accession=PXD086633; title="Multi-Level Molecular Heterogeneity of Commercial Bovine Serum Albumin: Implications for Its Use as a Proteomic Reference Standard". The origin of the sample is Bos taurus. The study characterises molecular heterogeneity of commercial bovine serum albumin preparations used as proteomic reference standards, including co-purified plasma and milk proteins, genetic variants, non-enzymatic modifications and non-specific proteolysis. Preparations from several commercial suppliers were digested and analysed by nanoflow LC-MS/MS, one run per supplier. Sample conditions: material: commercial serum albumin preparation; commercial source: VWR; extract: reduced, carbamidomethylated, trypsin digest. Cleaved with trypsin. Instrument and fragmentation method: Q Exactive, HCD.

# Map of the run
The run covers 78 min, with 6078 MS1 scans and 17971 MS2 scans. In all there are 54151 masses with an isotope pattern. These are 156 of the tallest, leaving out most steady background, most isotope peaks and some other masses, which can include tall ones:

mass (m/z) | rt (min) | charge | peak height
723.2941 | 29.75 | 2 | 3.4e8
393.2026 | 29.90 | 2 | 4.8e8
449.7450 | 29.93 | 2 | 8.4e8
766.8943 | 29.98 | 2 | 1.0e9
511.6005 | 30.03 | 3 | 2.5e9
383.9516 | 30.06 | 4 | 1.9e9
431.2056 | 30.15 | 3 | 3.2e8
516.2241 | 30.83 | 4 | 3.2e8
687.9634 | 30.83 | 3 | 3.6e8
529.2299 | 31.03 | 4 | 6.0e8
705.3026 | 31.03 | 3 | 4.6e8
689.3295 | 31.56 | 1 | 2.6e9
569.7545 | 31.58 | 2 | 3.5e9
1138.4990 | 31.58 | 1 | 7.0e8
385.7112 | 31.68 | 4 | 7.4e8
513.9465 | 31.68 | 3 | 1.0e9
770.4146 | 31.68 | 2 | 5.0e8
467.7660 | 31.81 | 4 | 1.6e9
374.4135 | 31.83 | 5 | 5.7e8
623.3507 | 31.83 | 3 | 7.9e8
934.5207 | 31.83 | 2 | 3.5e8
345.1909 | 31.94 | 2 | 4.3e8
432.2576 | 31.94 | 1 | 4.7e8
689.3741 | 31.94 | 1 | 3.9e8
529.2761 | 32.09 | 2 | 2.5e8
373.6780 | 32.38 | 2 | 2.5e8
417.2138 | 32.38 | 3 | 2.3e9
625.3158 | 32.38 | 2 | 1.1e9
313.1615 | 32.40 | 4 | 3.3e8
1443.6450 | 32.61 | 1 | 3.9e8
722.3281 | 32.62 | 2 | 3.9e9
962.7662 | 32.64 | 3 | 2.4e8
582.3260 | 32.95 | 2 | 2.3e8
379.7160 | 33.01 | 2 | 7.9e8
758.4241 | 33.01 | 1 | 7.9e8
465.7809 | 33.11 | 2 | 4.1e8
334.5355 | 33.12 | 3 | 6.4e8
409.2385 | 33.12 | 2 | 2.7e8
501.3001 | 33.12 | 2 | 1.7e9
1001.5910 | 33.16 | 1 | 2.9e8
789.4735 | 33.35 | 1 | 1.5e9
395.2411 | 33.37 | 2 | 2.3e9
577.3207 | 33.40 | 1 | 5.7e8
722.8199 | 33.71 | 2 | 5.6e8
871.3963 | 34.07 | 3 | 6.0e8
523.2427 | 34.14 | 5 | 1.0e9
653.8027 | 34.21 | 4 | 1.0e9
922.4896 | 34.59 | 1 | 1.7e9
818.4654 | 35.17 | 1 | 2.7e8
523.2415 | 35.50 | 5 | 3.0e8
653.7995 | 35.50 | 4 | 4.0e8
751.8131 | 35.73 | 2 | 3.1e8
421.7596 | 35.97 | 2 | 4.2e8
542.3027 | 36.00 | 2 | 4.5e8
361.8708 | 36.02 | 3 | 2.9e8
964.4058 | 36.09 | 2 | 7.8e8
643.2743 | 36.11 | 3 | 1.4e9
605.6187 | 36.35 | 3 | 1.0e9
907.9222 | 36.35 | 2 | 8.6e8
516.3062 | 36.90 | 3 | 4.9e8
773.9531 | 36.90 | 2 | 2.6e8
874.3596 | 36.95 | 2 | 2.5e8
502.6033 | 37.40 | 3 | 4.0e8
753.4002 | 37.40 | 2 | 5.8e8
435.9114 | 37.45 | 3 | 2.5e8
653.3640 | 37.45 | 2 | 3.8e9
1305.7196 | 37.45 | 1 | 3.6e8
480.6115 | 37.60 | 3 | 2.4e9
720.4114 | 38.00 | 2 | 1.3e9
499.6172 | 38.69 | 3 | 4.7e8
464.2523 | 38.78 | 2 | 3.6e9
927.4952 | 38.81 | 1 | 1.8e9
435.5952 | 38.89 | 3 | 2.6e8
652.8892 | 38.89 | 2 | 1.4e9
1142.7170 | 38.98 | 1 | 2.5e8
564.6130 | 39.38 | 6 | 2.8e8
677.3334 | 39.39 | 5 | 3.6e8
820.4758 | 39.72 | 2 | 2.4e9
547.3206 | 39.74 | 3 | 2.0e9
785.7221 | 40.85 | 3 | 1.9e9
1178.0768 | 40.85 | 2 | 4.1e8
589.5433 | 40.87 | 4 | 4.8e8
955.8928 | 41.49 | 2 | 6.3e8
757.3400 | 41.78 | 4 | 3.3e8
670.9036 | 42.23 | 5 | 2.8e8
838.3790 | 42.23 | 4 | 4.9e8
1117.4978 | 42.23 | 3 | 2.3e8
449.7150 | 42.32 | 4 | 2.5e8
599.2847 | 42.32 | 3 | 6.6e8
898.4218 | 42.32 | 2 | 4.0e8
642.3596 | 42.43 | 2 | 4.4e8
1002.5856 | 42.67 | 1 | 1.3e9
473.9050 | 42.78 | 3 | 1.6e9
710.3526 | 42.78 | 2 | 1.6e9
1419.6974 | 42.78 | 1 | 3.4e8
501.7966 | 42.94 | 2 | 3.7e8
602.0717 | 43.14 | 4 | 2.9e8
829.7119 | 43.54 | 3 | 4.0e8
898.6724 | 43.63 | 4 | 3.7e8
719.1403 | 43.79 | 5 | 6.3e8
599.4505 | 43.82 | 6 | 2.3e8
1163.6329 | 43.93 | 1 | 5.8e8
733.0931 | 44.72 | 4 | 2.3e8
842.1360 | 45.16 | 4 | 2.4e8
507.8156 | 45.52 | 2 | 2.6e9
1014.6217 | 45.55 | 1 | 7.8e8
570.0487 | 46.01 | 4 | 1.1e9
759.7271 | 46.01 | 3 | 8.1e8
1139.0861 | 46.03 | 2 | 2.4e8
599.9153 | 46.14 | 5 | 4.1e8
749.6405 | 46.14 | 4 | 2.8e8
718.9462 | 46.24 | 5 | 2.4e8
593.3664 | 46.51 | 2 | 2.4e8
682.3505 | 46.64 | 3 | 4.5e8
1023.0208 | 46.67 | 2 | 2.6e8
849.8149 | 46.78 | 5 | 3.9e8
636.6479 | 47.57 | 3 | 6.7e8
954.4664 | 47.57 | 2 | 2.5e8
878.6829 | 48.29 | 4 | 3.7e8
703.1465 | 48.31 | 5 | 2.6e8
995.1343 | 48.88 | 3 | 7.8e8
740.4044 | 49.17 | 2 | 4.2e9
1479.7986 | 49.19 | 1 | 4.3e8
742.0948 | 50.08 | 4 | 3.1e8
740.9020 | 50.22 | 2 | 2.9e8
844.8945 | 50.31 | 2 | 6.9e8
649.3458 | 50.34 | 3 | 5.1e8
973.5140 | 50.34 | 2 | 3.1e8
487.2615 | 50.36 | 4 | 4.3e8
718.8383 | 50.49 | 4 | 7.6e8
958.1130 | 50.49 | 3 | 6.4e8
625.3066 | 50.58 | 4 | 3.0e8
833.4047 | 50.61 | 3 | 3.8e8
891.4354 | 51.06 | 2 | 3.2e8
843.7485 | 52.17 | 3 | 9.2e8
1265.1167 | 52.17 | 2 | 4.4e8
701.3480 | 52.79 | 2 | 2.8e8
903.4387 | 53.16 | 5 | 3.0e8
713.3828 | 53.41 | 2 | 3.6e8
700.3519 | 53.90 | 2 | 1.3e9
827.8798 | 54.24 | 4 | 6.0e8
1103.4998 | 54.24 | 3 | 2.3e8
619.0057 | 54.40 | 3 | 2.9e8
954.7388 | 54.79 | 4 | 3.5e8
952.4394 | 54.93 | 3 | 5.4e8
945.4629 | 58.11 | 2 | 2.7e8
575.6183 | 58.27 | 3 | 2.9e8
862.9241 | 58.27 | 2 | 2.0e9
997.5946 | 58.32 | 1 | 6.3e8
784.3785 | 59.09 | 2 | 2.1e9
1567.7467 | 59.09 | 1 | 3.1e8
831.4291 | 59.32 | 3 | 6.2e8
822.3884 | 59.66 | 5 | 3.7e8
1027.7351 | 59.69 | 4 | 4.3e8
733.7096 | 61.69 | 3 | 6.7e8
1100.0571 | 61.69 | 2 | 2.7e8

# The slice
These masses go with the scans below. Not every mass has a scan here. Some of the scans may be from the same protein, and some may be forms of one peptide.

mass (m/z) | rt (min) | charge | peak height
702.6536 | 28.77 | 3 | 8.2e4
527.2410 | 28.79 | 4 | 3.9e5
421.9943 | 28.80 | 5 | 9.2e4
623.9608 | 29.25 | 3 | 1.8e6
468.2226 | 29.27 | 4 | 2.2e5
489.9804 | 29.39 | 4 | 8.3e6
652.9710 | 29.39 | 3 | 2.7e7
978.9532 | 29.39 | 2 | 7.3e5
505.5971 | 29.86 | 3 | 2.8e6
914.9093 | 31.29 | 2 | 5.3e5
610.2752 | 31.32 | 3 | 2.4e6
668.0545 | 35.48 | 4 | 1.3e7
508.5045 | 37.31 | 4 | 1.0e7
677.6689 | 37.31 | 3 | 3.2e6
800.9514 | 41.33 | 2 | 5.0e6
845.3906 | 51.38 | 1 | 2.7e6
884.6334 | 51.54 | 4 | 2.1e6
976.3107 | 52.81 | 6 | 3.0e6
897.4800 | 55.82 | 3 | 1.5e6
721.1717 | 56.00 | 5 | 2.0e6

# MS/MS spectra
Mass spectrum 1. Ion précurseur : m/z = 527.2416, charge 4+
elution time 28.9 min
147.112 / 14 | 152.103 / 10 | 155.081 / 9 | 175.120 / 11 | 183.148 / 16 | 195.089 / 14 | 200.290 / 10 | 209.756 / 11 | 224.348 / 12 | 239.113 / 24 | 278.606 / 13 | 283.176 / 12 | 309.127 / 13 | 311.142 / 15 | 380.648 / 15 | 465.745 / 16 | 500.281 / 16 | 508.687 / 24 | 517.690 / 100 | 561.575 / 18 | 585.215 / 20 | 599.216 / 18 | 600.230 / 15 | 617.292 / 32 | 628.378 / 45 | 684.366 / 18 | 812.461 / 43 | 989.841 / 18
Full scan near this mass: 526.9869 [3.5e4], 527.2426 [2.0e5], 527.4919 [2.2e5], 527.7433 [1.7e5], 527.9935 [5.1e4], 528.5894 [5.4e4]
Rank 1: THHHSC[Carbamidomethyl]C[Carbamidomethyl]NYPPSPLRDK
Assignment confidence: 0.90
Protein: Extracellular matrix protein 1 (ECM1, A0ABI0P3X9)
Fragment matches: 147.11 (y1), 628.38 (y5), 812.46 (y7), 239.11 (b2), 380.65 (b6^2+), 517.69 (b8^2+), 599.22 (b9^2+), 508.69 (b8-18^2+)

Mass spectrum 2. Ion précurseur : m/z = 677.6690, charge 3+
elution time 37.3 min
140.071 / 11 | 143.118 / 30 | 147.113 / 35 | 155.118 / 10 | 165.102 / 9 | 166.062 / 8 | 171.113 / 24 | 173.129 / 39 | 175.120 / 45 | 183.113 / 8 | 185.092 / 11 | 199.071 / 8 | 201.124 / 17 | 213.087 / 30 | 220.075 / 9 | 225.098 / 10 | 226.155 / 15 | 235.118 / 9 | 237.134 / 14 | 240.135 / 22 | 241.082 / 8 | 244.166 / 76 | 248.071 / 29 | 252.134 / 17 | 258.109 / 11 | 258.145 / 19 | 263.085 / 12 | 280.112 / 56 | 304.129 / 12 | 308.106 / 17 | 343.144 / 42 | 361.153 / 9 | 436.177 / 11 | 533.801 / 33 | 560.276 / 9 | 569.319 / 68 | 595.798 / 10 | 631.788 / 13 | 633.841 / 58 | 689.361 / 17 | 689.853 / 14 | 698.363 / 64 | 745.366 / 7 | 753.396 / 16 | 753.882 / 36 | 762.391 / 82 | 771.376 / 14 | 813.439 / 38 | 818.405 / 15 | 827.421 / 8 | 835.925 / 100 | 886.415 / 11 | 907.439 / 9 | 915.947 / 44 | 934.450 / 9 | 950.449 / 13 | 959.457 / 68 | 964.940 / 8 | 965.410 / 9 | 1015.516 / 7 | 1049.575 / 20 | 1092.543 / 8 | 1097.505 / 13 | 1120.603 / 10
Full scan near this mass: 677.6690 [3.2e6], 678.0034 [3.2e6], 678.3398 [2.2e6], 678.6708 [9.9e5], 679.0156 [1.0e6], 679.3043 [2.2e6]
Rank 1: LSC[Carbamidomethyl]FQEEAPRPHYQLR
Assignment confidence: 0.99
Protein: Extracellular matrix protein 1 (ECM1, A0ABI0P3X9)
Fragment matches: 175.12 (y1), 813.44 (y6), 533.80 (y8^2+), 569.32 (y9^2+), 633.84 (y10^2+), 698.36 (y11^2+), 762.39 (y12^2+), 835.93 (y13^2+), 915.95 (y14^2+), 959.46 (y15^2+), 201.12 (b2), 361.15 (b3), 965.41 (b8), 1049.58 (y8-17), 1120.60 (y9-17), 689.36 (y11-18^2+), 689.85 (y11-17^2+), 753.88 (y12-17^2+), 827.42 (y13-17^2+), 950.45 (y15-18^2+), 183.11 (b2-18), 343.14 (b3-18), 173.13 (a2), 220.08 (internal SC[Carbamidomethyl]-28), 235.12 (internal PH), 248.07 (internal SC[Carbamidomethyl]), 258.11 (internal QE), 280.11 (internal C[Carbamidomethyl]F-28), 308.11 (internal C[Carbamidomethyl]F)

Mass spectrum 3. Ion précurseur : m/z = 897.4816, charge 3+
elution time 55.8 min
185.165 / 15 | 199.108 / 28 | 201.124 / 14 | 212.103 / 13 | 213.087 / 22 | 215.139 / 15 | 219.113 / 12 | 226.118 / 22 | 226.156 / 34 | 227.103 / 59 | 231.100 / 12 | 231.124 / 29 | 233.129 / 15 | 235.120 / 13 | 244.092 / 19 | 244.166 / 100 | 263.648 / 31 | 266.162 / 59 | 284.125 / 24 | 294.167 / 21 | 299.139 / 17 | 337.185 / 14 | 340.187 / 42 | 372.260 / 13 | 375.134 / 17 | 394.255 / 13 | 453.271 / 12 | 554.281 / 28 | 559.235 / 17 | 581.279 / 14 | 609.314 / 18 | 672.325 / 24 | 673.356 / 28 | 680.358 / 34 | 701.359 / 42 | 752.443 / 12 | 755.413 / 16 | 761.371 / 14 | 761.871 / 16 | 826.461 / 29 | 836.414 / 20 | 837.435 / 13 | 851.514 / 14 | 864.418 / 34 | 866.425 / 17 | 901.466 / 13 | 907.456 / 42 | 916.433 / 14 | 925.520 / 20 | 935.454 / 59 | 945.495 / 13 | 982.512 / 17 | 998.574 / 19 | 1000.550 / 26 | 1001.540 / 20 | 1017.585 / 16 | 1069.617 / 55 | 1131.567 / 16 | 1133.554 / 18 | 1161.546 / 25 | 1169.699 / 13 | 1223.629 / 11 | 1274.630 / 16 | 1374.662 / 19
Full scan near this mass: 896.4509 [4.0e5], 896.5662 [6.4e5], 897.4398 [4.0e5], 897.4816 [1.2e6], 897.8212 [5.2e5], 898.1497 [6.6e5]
Rank 1: not identified

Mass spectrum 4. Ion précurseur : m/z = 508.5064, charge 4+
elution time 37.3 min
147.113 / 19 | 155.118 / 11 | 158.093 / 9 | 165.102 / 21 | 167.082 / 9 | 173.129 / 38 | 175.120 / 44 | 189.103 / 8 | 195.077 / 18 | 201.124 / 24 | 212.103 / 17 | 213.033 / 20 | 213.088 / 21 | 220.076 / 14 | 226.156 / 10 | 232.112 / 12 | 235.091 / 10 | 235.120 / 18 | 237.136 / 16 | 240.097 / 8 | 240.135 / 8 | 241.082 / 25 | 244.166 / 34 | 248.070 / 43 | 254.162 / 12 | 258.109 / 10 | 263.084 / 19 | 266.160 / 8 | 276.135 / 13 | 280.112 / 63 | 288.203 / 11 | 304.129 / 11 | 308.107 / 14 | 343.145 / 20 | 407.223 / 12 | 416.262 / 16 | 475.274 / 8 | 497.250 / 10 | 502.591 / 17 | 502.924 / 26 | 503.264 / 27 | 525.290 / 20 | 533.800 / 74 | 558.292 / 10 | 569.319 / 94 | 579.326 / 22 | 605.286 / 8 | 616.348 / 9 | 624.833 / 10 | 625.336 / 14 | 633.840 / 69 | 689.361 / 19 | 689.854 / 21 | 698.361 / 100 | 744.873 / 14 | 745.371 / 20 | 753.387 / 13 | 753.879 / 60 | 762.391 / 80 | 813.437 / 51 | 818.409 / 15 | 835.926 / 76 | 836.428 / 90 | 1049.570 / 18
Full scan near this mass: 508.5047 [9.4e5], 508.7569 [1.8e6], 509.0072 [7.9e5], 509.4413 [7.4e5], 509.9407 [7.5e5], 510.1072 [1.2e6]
Same neutral mass as scan 2, at another charge and at about the same time. Shared peaks include that scan's y1, y6, y8^2+, y9^2+, y10^2+, y11^2+, y12^2+ and y13^2+.
Rank 1: LSC[Carbamidomethyl]FQEEAPRPHYQLR
Assignment confidence: 0.99
Protein: Extracellular matrix protein 1 (ECM1, A0ABI0P3X9)
Fragment matches: 175.12 (y1), 288.20 (y2), 416.26 (y3), 579.33 (y4), 813.44 (y6), 407.22 (y6^2+), 533.80 (y8^2+), 569.32 (y9^2+), 633.84 (y10^2+), 698.36 (y11^2+), 762.39 (y12^2+), 835.93 (y13^2+), 201.12 (b2), 158.09 (y1-17), 1049.57 (y8-17), 525.29 (y8-17^2+), 624.83 (y10-18^2+), 689.36 (y11-18^2+), 689.85 (y11-17^2+), 753.39 (y12-18^2+), 753.88 (y12-17^2+), 343.15 (b3-18), 173.13 (a2), 220.08 (internal SC[Carbamidomethyl]-28), 235.12 (internal PH), 240.10 (internal QE-18), 248.07 (internal SC[Carbamidomethyl]), 254.16 (internal PR), 258.11 (internal QE), 276.14 (internal FQ), 280.11 (internal C[Carbamidomethyl]F-28), 308.11 (internal C[Carbamidomethyl]F), 625.34 (y10-18^2+ 13C), 836.43 (y13^2+ 13C)

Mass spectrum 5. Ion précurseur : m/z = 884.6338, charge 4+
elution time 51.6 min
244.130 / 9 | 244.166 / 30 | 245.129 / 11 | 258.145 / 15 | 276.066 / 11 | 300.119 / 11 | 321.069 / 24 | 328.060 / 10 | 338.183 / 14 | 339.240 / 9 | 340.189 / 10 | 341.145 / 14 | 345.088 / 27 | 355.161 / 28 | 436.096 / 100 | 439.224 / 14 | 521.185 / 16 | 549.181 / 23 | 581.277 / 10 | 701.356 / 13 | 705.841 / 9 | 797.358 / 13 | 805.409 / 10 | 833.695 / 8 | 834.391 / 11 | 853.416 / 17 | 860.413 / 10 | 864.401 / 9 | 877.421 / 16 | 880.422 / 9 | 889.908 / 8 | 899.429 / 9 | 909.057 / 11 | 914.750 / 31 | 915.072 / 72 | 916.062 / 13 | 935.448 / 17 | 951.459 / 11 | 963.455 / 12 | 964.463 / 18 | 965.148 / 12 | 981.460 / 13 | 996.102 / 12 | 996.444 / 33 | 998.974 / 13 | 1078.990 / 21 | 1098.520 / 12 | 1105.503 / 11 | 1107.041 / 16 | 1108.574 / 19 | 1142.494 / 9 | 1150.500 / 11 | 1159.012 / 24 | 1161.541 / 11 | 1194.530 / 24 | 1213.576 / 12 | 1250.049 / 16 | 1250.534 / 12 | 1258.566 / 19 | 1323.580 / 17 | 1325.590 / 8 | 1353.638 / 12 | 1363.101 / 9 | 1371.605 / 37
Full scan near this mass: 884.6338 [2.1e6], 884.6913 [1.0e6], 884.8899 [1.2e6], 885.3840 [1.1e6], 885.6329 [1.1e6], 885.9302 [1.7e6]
Rank 1: C[Carbamidomethyl]C[Carbamidomethyl]DLPFPEQAC[Carbamidomethyl]C[Carbamidomethyl]AEEEKSAFIDELC[Carbamidomethyl]GSRR with an M+1 precursor
Assignment confidence: 0.90
Protein: Extracellular matrix protein 1 (ECM1, A0ABI0P3X9)
Fragment matches: 877.42 (y7), 439.22 (y7^2+), 705.84 (y12^2+), 963.46 (y16^2+), 998.97 (y17^2+), 1078.99 (y18^2+), 1159.01 (y19^2+), 1194.53 (y20^2+), 1258.57 (y21^2+), 1371.61 (y23^2+), 914.75 (y23^3+), 996.10 (y25^3+), 321.07 (b2), 436.10 (b3), 549.18 (b4), 860.41 (y7-17), 1150.50 (y19-17^2+), 1250.05 (y21-17^2+), 1363.10 (y23-17^2+), 521.19 (a4), 355.16 (internal PEQ), 996.44 (y25^3+ 13C)

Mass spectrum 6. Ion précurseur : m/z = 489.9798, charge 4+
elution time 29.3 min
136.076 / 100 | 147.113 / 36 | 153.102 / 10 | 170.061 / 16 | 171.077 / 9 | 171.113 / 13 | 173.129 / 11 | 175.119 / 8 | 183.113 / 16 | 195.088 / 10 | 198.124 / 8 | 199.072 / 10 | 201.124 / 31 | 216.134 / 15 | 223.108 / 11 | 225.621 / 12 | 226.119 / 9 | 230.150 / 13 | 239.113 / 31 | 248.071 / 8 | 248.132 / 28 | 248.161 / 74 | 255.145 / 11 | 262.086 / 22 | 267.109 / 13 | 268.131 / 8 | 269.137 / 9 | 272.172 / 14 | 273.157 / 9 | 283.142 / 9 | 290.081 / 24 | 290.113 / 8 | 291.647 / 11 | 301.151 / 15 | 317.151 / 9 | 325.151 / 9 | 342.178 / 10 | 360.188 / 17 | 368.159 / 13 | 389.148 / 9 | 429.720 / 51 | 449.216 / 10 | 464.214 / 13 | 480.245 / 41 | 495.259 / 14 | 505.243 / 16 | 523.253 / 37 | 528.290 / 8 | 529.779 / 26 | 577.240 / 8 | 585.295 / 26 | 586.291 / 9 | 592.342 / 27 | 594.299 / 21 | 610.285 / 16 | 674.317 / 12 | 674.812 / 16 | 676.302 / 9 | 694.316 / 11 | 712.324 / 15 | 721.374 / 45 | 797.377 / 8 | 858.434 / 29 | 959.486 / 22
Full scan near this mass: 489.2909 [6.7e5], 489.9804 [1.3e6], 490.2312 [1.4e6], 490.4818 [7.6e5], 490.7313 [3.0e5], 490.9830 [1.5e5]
Rank 1: SKGSYSC[Carbamidomethyl]EVTHEGSTVTK
Assignment confidence: 0.99
Protein: IGL@ protein (IGL@, Q3T101)
Fragment matches: 147.11 (y1), 248.16 (y2), 721.37 (y7), 858.43 (y8), 429.72 (y8^2+), 959.49 (y9), 480.25 (y9^2+), 529.78 (y10^2+), 594.30 (y11^2+), 674.32 (y12^2+), 216.13 (b2), 273.16 (b3), 360.19 (b4), 523.25 (b5), 610.29 (b6), 230.15 (y2-18), 585.30 (y11-18^2+), 198.12 (b2-18), 255.15 (b3-18), 342.18 (b4-18), 505.24 (b5-18), 495.26 (a5), 173.13 (internal VT-28), 183.11 (internal VT-18), 201.12 (internal VT), 239.11 (internal TH), 248.07 (internal SC[Carbamidomethyl]), 262.09 (internal C[Carbamidomethyl]E-28), 267.11 (internal HE), 290.08 (internal C[Carbamidomethyl]E), 368.16 (internal THE), 389.15 (internal C[Carbamidomethyl]EV), 136.08 (immonium Y)

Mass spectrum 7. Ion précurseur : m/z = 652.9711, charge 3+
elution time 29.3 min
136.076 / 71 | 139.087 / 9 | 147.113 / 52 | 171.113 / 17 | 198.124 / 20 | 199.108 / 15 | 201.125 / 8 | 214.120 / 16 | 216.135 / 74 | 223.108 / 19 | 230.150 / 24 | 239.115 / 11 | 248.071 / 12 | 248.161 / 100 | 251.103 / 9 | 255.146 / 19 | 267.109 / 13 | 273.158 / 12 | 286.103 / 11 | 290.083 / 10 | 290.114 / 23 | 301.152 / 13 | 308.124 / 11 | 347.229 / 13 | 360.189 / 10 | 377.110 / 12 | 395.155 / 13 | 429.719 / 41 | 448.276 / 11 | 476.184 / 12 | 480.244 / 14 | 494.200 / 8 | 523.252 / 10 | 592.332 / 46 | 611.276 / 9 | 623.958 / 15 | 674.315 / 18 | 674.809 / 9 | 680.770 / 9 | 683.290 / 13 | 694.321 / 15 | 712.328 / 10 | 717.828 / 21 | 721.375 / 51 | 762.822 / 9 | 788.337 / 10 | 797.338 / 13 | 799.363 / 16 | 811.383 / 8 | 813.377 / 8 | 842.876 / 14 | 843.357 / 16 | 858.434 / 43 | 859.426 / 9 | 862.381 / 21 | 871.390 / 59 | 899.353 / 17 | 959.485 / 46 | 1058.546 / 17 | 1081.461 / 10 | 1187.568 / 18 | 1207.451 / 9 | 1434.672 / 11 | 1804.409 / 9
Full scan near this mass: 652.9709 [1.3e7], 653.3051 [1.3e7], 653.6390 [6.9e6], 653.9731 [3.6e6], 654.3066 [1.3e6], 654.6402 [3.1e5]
Same neutral mass as scan 6, at another charge and at about the same time. The peaks in common include that scan's y1, y2, y7, y8, y8^2+, y9, y9^2+ and y12^2+.
Rank 1: SKGSYSC[Carbamidomethyl]EVTHEGSTVTK
Assignment confidence: 0.99
Protein: IGL@ protein (IGL@, Q3T101)
Fragment matches: 147.11 (y1), 248.16 (y2), 347.23 (y3), 448.28 (y4), 592.33 (y6), 721.38 (y7), 858.43 (y8), 429.72 (y8^2+), 959.49 (y9), 480.24 (y9^2+), 1058.55 (y10), 674.32 (y12^2+), 1434.67 (y13), 717.83 (y13^2+), 799.36 (y14^2+), 842.88 (y15^2+), 871.39 (y16^2+), 623.96 (y17^3+), 216.14 (b2), 273.16 (b3), 360.19 (b4), 523.25 (b5), 899.35 (b8), 683.29 (b12^2+), 230.15 (y2-18), 862.38 (y16-18^2+), 198.12 (b2-18), 199.11 (b2-17), 255.15 (b3-18), 1081.46 (b10-18), 797.34 (b15-17^2+), 201.13 (internal VT), 223.11 (internal SY-28), 239.12 (internal TH), 248.07 (internal SC[Carbamidomethyl]), 251.10 (internal SY), 267.11 (internal HE), 290.08 (internal C[Carbamidomethyl]E), 290.11 (internal GSY-18), 308.12 (internal GSY), 377.11 (internal SC[Carbamidomethyl]E), 395.16 (internal GSYS), 476.18 (internal SC[Carbamidomethyl]EV), 136.08 (immonium Y)

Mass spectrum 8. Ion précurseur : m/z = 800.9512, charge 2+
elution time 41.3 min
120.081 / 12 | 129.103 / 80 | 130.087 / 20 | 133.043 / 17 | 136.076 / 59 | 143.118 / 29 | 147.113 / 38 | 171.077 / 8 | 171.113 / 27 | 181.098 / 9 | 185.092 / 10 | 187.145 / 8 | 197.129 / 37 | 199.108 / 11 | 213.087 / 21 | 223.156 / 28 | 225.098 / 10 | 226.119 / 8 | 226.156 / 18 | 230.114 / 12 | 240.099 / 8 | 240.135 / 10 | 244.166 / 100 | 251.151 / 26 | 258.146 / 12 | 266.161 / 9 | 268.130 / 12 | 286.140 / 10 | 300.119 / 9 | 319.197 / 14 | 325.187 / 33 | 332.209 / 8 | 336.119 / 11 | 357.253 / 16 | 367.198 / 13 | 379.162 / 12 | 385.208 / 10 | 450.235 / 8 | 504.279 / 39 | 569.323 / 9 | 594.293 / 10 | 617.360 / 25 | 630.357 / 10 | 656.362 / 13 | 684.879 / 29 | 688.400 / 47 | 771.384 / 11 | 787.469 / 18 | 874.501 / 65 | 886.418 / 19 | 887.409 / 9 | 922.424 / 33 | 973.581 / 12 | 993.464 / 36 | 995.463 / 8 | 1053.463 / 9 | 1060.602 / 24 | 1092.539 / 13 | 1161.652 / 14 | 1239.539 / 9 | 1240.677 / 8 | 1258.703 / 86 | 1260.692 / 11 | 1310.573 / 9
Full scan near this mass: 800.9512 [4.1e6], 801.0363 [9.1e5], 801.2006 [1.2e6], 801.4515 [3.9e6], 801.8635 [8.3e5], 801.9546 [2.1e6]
Rank 1: LTQPTSVSVALGQTAK
Assignment confidence: 0.99
Protein: a variant or close relative of IGL@ protein (IGL@, Q3T101)
Fragment matches: 147.11 (y1), 319.20 (y3), 504.28 (y5), 617.36 (y6), 688.40 (y7), 787.47 (y8), 874.50 (y9), 1060.60 (y11), 1161.65 (y12), 1258.70 (y13), 129.10 (y1-18), 130.09 (y1-17), 684.88 (y14-18^2+), 197.13 (b2-18), 325.19 (b3-18), 187.15 (a2), 240.14 (internal SVA-18), 258.15 (internal SVA), 268.13 (internal PTS-18), 286.14 (internal PTS), 385.21 (internal PTSV)

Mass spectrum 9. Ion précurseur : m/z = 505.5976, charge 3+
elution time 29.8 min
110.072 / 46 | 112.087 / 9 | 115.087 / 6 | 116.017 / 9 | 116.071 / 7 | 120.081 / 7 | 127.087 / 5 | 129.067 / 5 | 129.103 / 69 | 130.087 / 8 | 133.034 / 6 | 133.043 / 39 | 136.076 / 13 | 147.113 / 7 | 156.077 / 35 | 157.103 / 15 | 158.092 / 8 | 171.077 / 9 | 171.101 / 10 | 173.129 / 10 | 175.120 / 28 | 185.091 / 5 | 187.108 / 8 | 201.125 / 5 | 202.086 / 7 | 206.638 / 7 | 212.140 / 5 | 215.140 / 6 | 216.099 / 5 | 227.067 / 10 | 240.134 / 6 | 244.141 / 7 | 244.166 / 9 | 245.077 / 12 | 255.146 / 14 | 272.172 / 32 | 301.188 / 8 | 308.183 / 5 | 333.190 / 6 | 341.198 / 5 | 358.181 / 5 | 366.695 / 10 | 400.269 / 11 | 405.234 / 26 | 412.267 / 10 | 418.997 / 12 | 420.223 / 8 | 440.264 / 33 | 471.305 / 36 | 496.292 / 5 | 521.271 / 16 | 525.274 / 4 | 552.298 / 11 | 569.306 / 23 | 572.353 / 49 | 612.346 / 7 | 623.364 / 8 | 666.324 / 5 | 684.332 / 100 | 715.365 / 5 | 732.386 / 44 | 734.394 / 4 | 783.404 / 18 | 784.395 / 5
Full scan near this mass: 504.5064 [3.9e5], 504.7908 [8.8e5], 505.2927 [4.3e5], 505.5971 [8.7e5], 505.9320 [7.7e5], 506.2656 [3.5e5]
Rank 1: RSPVEDVC[Carbamidomethyl]TAKPR
Assignment confidence: 0.99
Protein: Antithrombin-III (SERPINC1, P41361)
Fragment matches: 175.12 (y1), 272.17 (y2), 400.27 (y3), 471.31 (y4), 572.35 (y5), 732.39 (y6), 366.70 (y6^2+), 244.14 (b2), 341.20 (b3), 171.10 (b3^2+), 440.26 (b4), 569.31 (b5), 684.33 (b6), 783.40 (b7), 158.09 (y1-17), 255.15 (y2-17), 358.18 (y6-17^2+), 666.32 (b6-18), 412.27 (a4), 185.09 (internal SP), 227.07 (internal ED-18), 245.08 (internal ED), 301.19 (internal TAK), 112.09 (immonium R-17), 133.04 (immonium C(cam))

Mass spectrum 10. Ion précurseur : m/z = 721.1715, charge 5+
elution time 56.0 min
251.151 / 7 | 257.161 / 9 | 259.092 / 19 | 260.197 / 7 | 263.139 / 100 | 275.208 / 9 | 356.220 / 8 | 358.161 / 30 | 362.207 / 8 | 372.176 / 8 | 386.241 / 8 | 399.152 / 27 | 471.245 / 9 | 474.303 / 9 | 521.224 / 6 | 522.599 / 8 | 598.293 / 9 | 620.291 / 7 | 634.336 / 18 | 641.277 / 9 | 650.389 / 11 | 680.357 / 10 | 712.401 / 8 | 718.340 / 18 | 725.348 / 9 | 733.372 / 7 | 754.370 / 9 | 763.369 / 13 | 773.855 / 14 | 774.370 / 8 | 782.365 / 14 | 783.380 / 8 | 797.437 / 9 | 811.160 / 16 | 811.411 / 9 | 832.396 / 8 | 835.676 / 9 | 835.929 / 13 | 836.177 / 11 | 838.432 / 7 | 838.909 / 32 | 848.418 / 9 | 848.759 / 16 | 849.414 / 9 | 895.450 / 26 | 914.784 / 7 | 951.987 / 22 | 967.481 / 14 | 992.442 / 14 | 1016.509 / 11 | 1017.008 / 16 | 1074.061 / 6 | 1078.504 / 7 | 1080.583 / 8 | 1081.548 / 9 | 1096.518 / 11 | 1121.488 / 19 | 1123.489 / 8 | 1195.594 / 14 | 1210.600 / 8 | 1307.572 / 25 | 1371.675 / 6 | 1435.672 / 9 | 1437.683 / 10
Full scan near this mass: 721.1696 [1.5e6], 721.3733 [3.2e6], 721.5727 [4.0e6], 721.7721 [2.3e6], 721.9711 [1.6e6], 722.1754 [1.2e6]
Rank 1: VYVEELKPTPEGDLEILLQKWENDEC[Carbamidomethyl]AQKK
Assignment confidence: 0.99
Protein: a variant or close relative of Beta-lactoglobulin (LGB, P02754)
Fragment matches: 275.21 (y2), 474.30 (y4), 634.34 (y5), 763.37 (y6), 992.44 (y8), 1121.49 (y9), 1307.57 (y10), 1435.67 (y11), 718.34 (y11^2+), 782.37 (y12^2+), 838.91 (y13^2+), 895.45 (y14^2+), 951.99 (y15^2+), 1016.51 (y16^2+), 848.42 (y21^3+), 263.14 (b2), 362.21 (b3), 620.29 (b5), 733.37 (b6), 386.24 (y3-17), 773.86 (y12-17^2+), 471.25 (b8-17^2+), 257.16 (internal QK), 259.09 (internal EE), 356.22 (internal LEI), 358.16 (internal VEE), 372.18 (internal EEL), 399.15 (internal PEGD), 521.22 (internal YVEE), 641.28 (internal PEGDLE), 848.76 (y21^3+ 13C), 1017.01 (y16^2+ 13C)

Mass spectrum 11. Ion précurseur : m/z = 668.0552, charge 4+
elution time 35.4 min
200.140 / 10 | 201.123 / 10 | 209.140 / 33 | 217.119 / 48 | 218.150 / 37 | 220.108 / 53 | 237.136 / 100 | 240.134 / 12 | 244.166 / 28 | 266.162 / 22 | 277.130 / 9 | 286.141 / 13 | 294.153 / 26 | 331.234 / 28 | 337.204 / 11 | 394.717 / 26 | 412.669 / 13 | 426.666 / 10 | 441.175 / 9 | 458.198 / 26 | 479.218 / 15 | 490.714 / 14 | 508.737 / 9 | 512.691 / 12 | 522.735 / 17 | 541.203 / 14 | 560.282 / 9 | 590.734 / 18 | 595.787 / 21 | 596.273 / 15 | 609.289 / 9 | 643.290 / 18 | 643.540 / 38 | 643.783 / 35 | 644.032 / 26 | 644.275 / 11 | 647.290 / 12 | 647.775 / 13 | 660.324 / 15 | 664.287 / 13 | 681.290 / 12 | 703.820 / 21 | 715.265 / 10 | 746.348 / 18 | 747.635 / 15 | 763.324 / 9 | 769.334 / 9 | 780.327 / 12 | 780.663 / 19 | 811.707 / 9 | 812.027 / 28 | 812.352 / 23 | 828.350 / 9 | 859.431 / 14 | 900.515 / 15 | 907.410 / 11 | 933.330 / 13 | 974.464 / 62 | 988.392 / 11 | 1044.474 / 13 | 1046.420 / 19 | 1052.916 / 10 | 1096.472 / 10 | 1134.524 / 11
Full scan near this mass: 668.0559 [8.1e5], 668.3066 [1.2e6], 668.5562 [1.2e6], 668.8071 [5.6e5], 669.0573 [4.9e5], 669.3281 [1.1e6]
Rank 1: no reliable match

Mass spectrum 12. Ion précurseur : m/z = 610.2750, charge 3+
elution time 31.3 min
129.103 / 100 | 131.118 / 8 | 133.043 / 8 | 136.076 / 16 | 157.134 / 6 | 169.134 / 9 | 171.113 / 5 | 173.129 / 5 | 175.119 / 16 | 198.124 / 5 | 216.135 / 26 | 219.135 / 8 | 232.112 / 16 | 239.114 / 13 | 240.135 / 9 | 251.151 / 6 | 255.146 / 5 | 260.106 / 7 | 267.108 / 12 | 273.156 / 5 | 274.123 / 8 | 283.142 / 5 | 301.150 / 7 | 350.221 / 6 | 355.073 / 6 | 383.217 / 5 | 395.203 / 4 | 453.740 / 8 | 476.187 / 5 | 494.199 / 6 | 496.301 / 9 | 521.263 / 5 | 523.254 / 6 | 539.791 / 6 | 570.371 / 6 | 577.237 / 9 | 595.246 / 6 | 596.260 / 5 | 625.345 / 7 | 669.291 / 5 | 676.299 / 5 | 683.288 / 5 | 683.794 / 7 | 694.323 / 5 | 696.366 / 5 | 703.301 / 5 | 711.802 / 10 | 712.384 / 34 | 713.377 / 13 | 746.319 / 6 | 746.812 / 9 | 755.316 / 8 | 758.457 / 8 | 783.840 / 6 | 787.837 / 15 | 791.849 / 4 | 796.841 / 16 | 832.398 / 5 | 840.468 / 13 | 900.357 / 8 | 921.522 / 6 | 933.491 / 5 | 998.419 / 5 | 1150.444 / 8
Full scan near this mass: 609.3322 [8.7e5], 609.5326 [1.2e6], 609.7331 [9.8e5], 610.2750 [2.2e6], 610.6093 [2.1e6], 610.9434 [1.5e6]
Against scan 6, the neutral mass is about 128.09 Da lighter. Shared peaks include scan 6's b2, b3 and b5.
Rank 1: SKGSYSC[Carbamidomethyl]EVTHEGSTVT
Assignment confidence: 0.99
Protein: IGL@ protein (IGL@, Q3T101)
Fragment matches: 219.14 (y2), 216.14 (b2), 273.16 (b3), 523.25 (b5), 998.42 (b9), 683.29 (b12^2+), 711.80 (b13^2+), 755.32 (b14^2+), 198.12 (b2-18), 255.15 (b3-18), 746.32 (b14-18^2+), 746.81 (b14-17^2+), 796.84 (b15-18^2+), 133.04 (immonium C(cam)), 136.08 (immonium Y), 683.79 (b12^2+ 13C)

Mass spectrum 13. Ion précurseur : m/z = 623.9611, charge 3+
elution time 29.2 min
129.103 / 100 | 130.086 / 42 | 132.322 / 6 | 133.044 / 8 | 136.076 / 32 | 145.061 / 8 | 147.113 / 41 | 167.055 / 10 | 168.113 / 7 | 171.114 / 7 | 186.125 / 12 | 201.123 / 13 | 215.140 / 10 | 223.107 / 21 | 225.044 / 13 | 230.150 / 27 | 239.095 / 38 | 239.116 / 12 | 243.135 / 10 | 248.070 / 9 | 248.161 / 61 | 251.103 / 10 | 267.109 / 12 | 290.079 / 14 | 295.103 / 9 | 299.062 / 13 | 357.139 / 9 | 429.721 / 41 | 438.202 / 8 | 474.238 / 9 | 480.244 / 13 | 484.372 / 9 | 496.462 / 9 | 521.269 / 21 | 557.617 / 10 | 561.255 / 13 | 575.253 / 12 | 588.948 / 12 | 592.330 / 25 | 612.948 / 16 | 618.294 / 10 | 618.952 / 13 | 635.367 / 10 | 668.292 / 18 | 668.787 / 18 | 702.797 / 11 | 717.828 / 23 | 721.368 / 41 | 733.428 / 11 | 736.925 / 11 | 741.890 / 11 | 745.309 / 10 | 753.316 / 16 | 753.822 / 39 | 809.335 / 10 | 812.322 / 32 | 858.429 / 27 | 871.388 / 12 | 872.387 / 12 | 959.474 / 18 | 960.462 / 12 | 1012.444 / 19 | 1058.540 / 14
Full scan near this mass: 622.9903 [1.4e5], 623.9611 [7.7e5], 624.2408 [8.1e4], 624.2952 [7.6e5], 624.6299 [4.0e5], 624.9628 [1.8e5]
Against scan 6, this peptide measures about 87.03 Da lighter. The peaks in common include scan 6's y1, y2, y7, y8, y8^2+, y9 and y9^2+. Shifted by that mass: scan 6's b3 to 186.13 (b2 here).
Rank 1: KGSYSC[Carbamidomethyl]EVTHEGSTVTK
Assignment confidence: 0.99
Protein: IGL@ protein (IGL@, Q3T101)
Fragment matches: 147.11 (y1), 248.16 (y2), 592.33 (y6), 721.37 (y7), 858.43 (y8), 429.72 (y8^2+), 959.47 (y9), 480.24 (y9^2+), 1058.54 (y10), 717.83 (y13^2+), 871.39 (y16^2+), 186.13 (b2), 812.32 (b7), 1012.44 (b9), 575.25 (b10^2+), 668.29 (b12^2+), 129.10 (y1-18), 130.09 (y1-17), 230.15 (y2-18), 521.27 (y10-17^2+), 168.11 (b2-18), 702.80 (b13-18^2+), 753.32 (b14-18^2+), 753.82 (b14-17^2+), 618.29 (prec-17^3+), 145.06 (internal GS), 201.12 (internal VT), 223.11 (internal SY-28), 248.07 (internal SC[Carbamidomethyl]), 251.10 (internal SY), 267.11 (internal HE), 290.08 (internal C[Carbamidomethyl]E), 133.04 (immonium C(cam)), 136.08 (immonium Y)

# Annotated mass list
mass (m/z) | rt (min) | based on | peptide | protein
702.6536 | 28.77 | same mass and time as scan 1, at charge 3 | THHHSC[Carbamidomethyl]C[Carbamidomethyl]NYPPSPLRDK | ECM1
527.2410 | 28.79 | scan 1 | THHHSC[Carbamidomethyl]C[Carbamidomethyl]NYPPSPLRDK | ECM1
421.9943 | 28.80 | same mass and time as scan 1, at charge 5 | THHHSC[Carbamidomethyl]C[Carbamidomethyl]NYPPSPLRDK | ECM1
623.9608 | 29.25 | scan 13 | KGSYSC[Carbamidomethyl]EVTHEGSTVTK | IGL@
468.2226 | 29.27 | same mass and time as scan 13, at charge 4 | KGSYSC[Carbamidomethyl]EVTHEGSTVTK | IGL@
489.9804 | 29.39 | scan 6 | SKGSYSC[Carbamidomethyl]EVTHEGSTVTK | IGL@
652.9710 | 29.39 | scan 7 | SKGSYSC[Carbamidomethyl]EVTHEGSTVTK | IGL@
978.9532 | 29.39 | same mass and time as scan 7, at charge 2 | SKGSYSC[Carbamidomethyl]EVTHEGSTVTK | IGL@
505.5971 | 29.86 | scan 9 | RSPVEDVC[Carbamidomethyl]TAKPR | SERPINC1
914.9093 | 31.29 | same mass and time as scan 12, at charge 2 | SKGSYSC[Carbamidomethyl]EVTHEGSTVT | IGL@
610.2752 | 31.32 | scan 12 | SKGSYSC[Carbamidomethyl]EVTHEGSTVT | IGL@
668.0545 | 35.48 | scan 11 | unlabelled | -
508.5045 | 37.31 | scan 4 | LSC[Carbamidomethyl]FQEEAPRPHYQLR | ECM1
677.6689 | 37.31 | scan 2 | LSC[Carbamidomethyl]FQEEAPRPHYQLR | ECM1
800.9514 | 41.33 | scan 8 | LTQPTSVSVALGQTAK | a variant or close relative of IGL@
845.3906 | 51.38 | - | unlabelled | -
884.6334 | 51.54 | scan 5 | C[Carbamidomethyl]C[Carbamidomethyl]DLPFPEQAC[Carbamidomethyl]C[Carbamidomethyl]AEEEKSAFIDELC[Carbamidomethyl]GSRR with an M+1 precursor | ECM1
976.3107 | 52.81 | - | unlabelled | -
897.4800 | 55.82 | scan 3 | unlabelled | -
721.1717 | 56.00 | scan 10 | VYVEELKPTPEGDLEILLQKWENDEC[Carbamidomethyl]AQKK | a variant or close relative of LGB

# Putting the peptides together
- Scans 1, 2, 4 and 5: 3 peptides of Extracellular matrix protein 1 (ECM1, A0ABI0P3X9). These scans cover residues 301-316, 412-428 and 483-511 of its 574 residues.
- Scans 6, 7, 8, 12 and 13: 4 peptides of IGL@ protein (IGL@, Q3T101) or of its close relatives.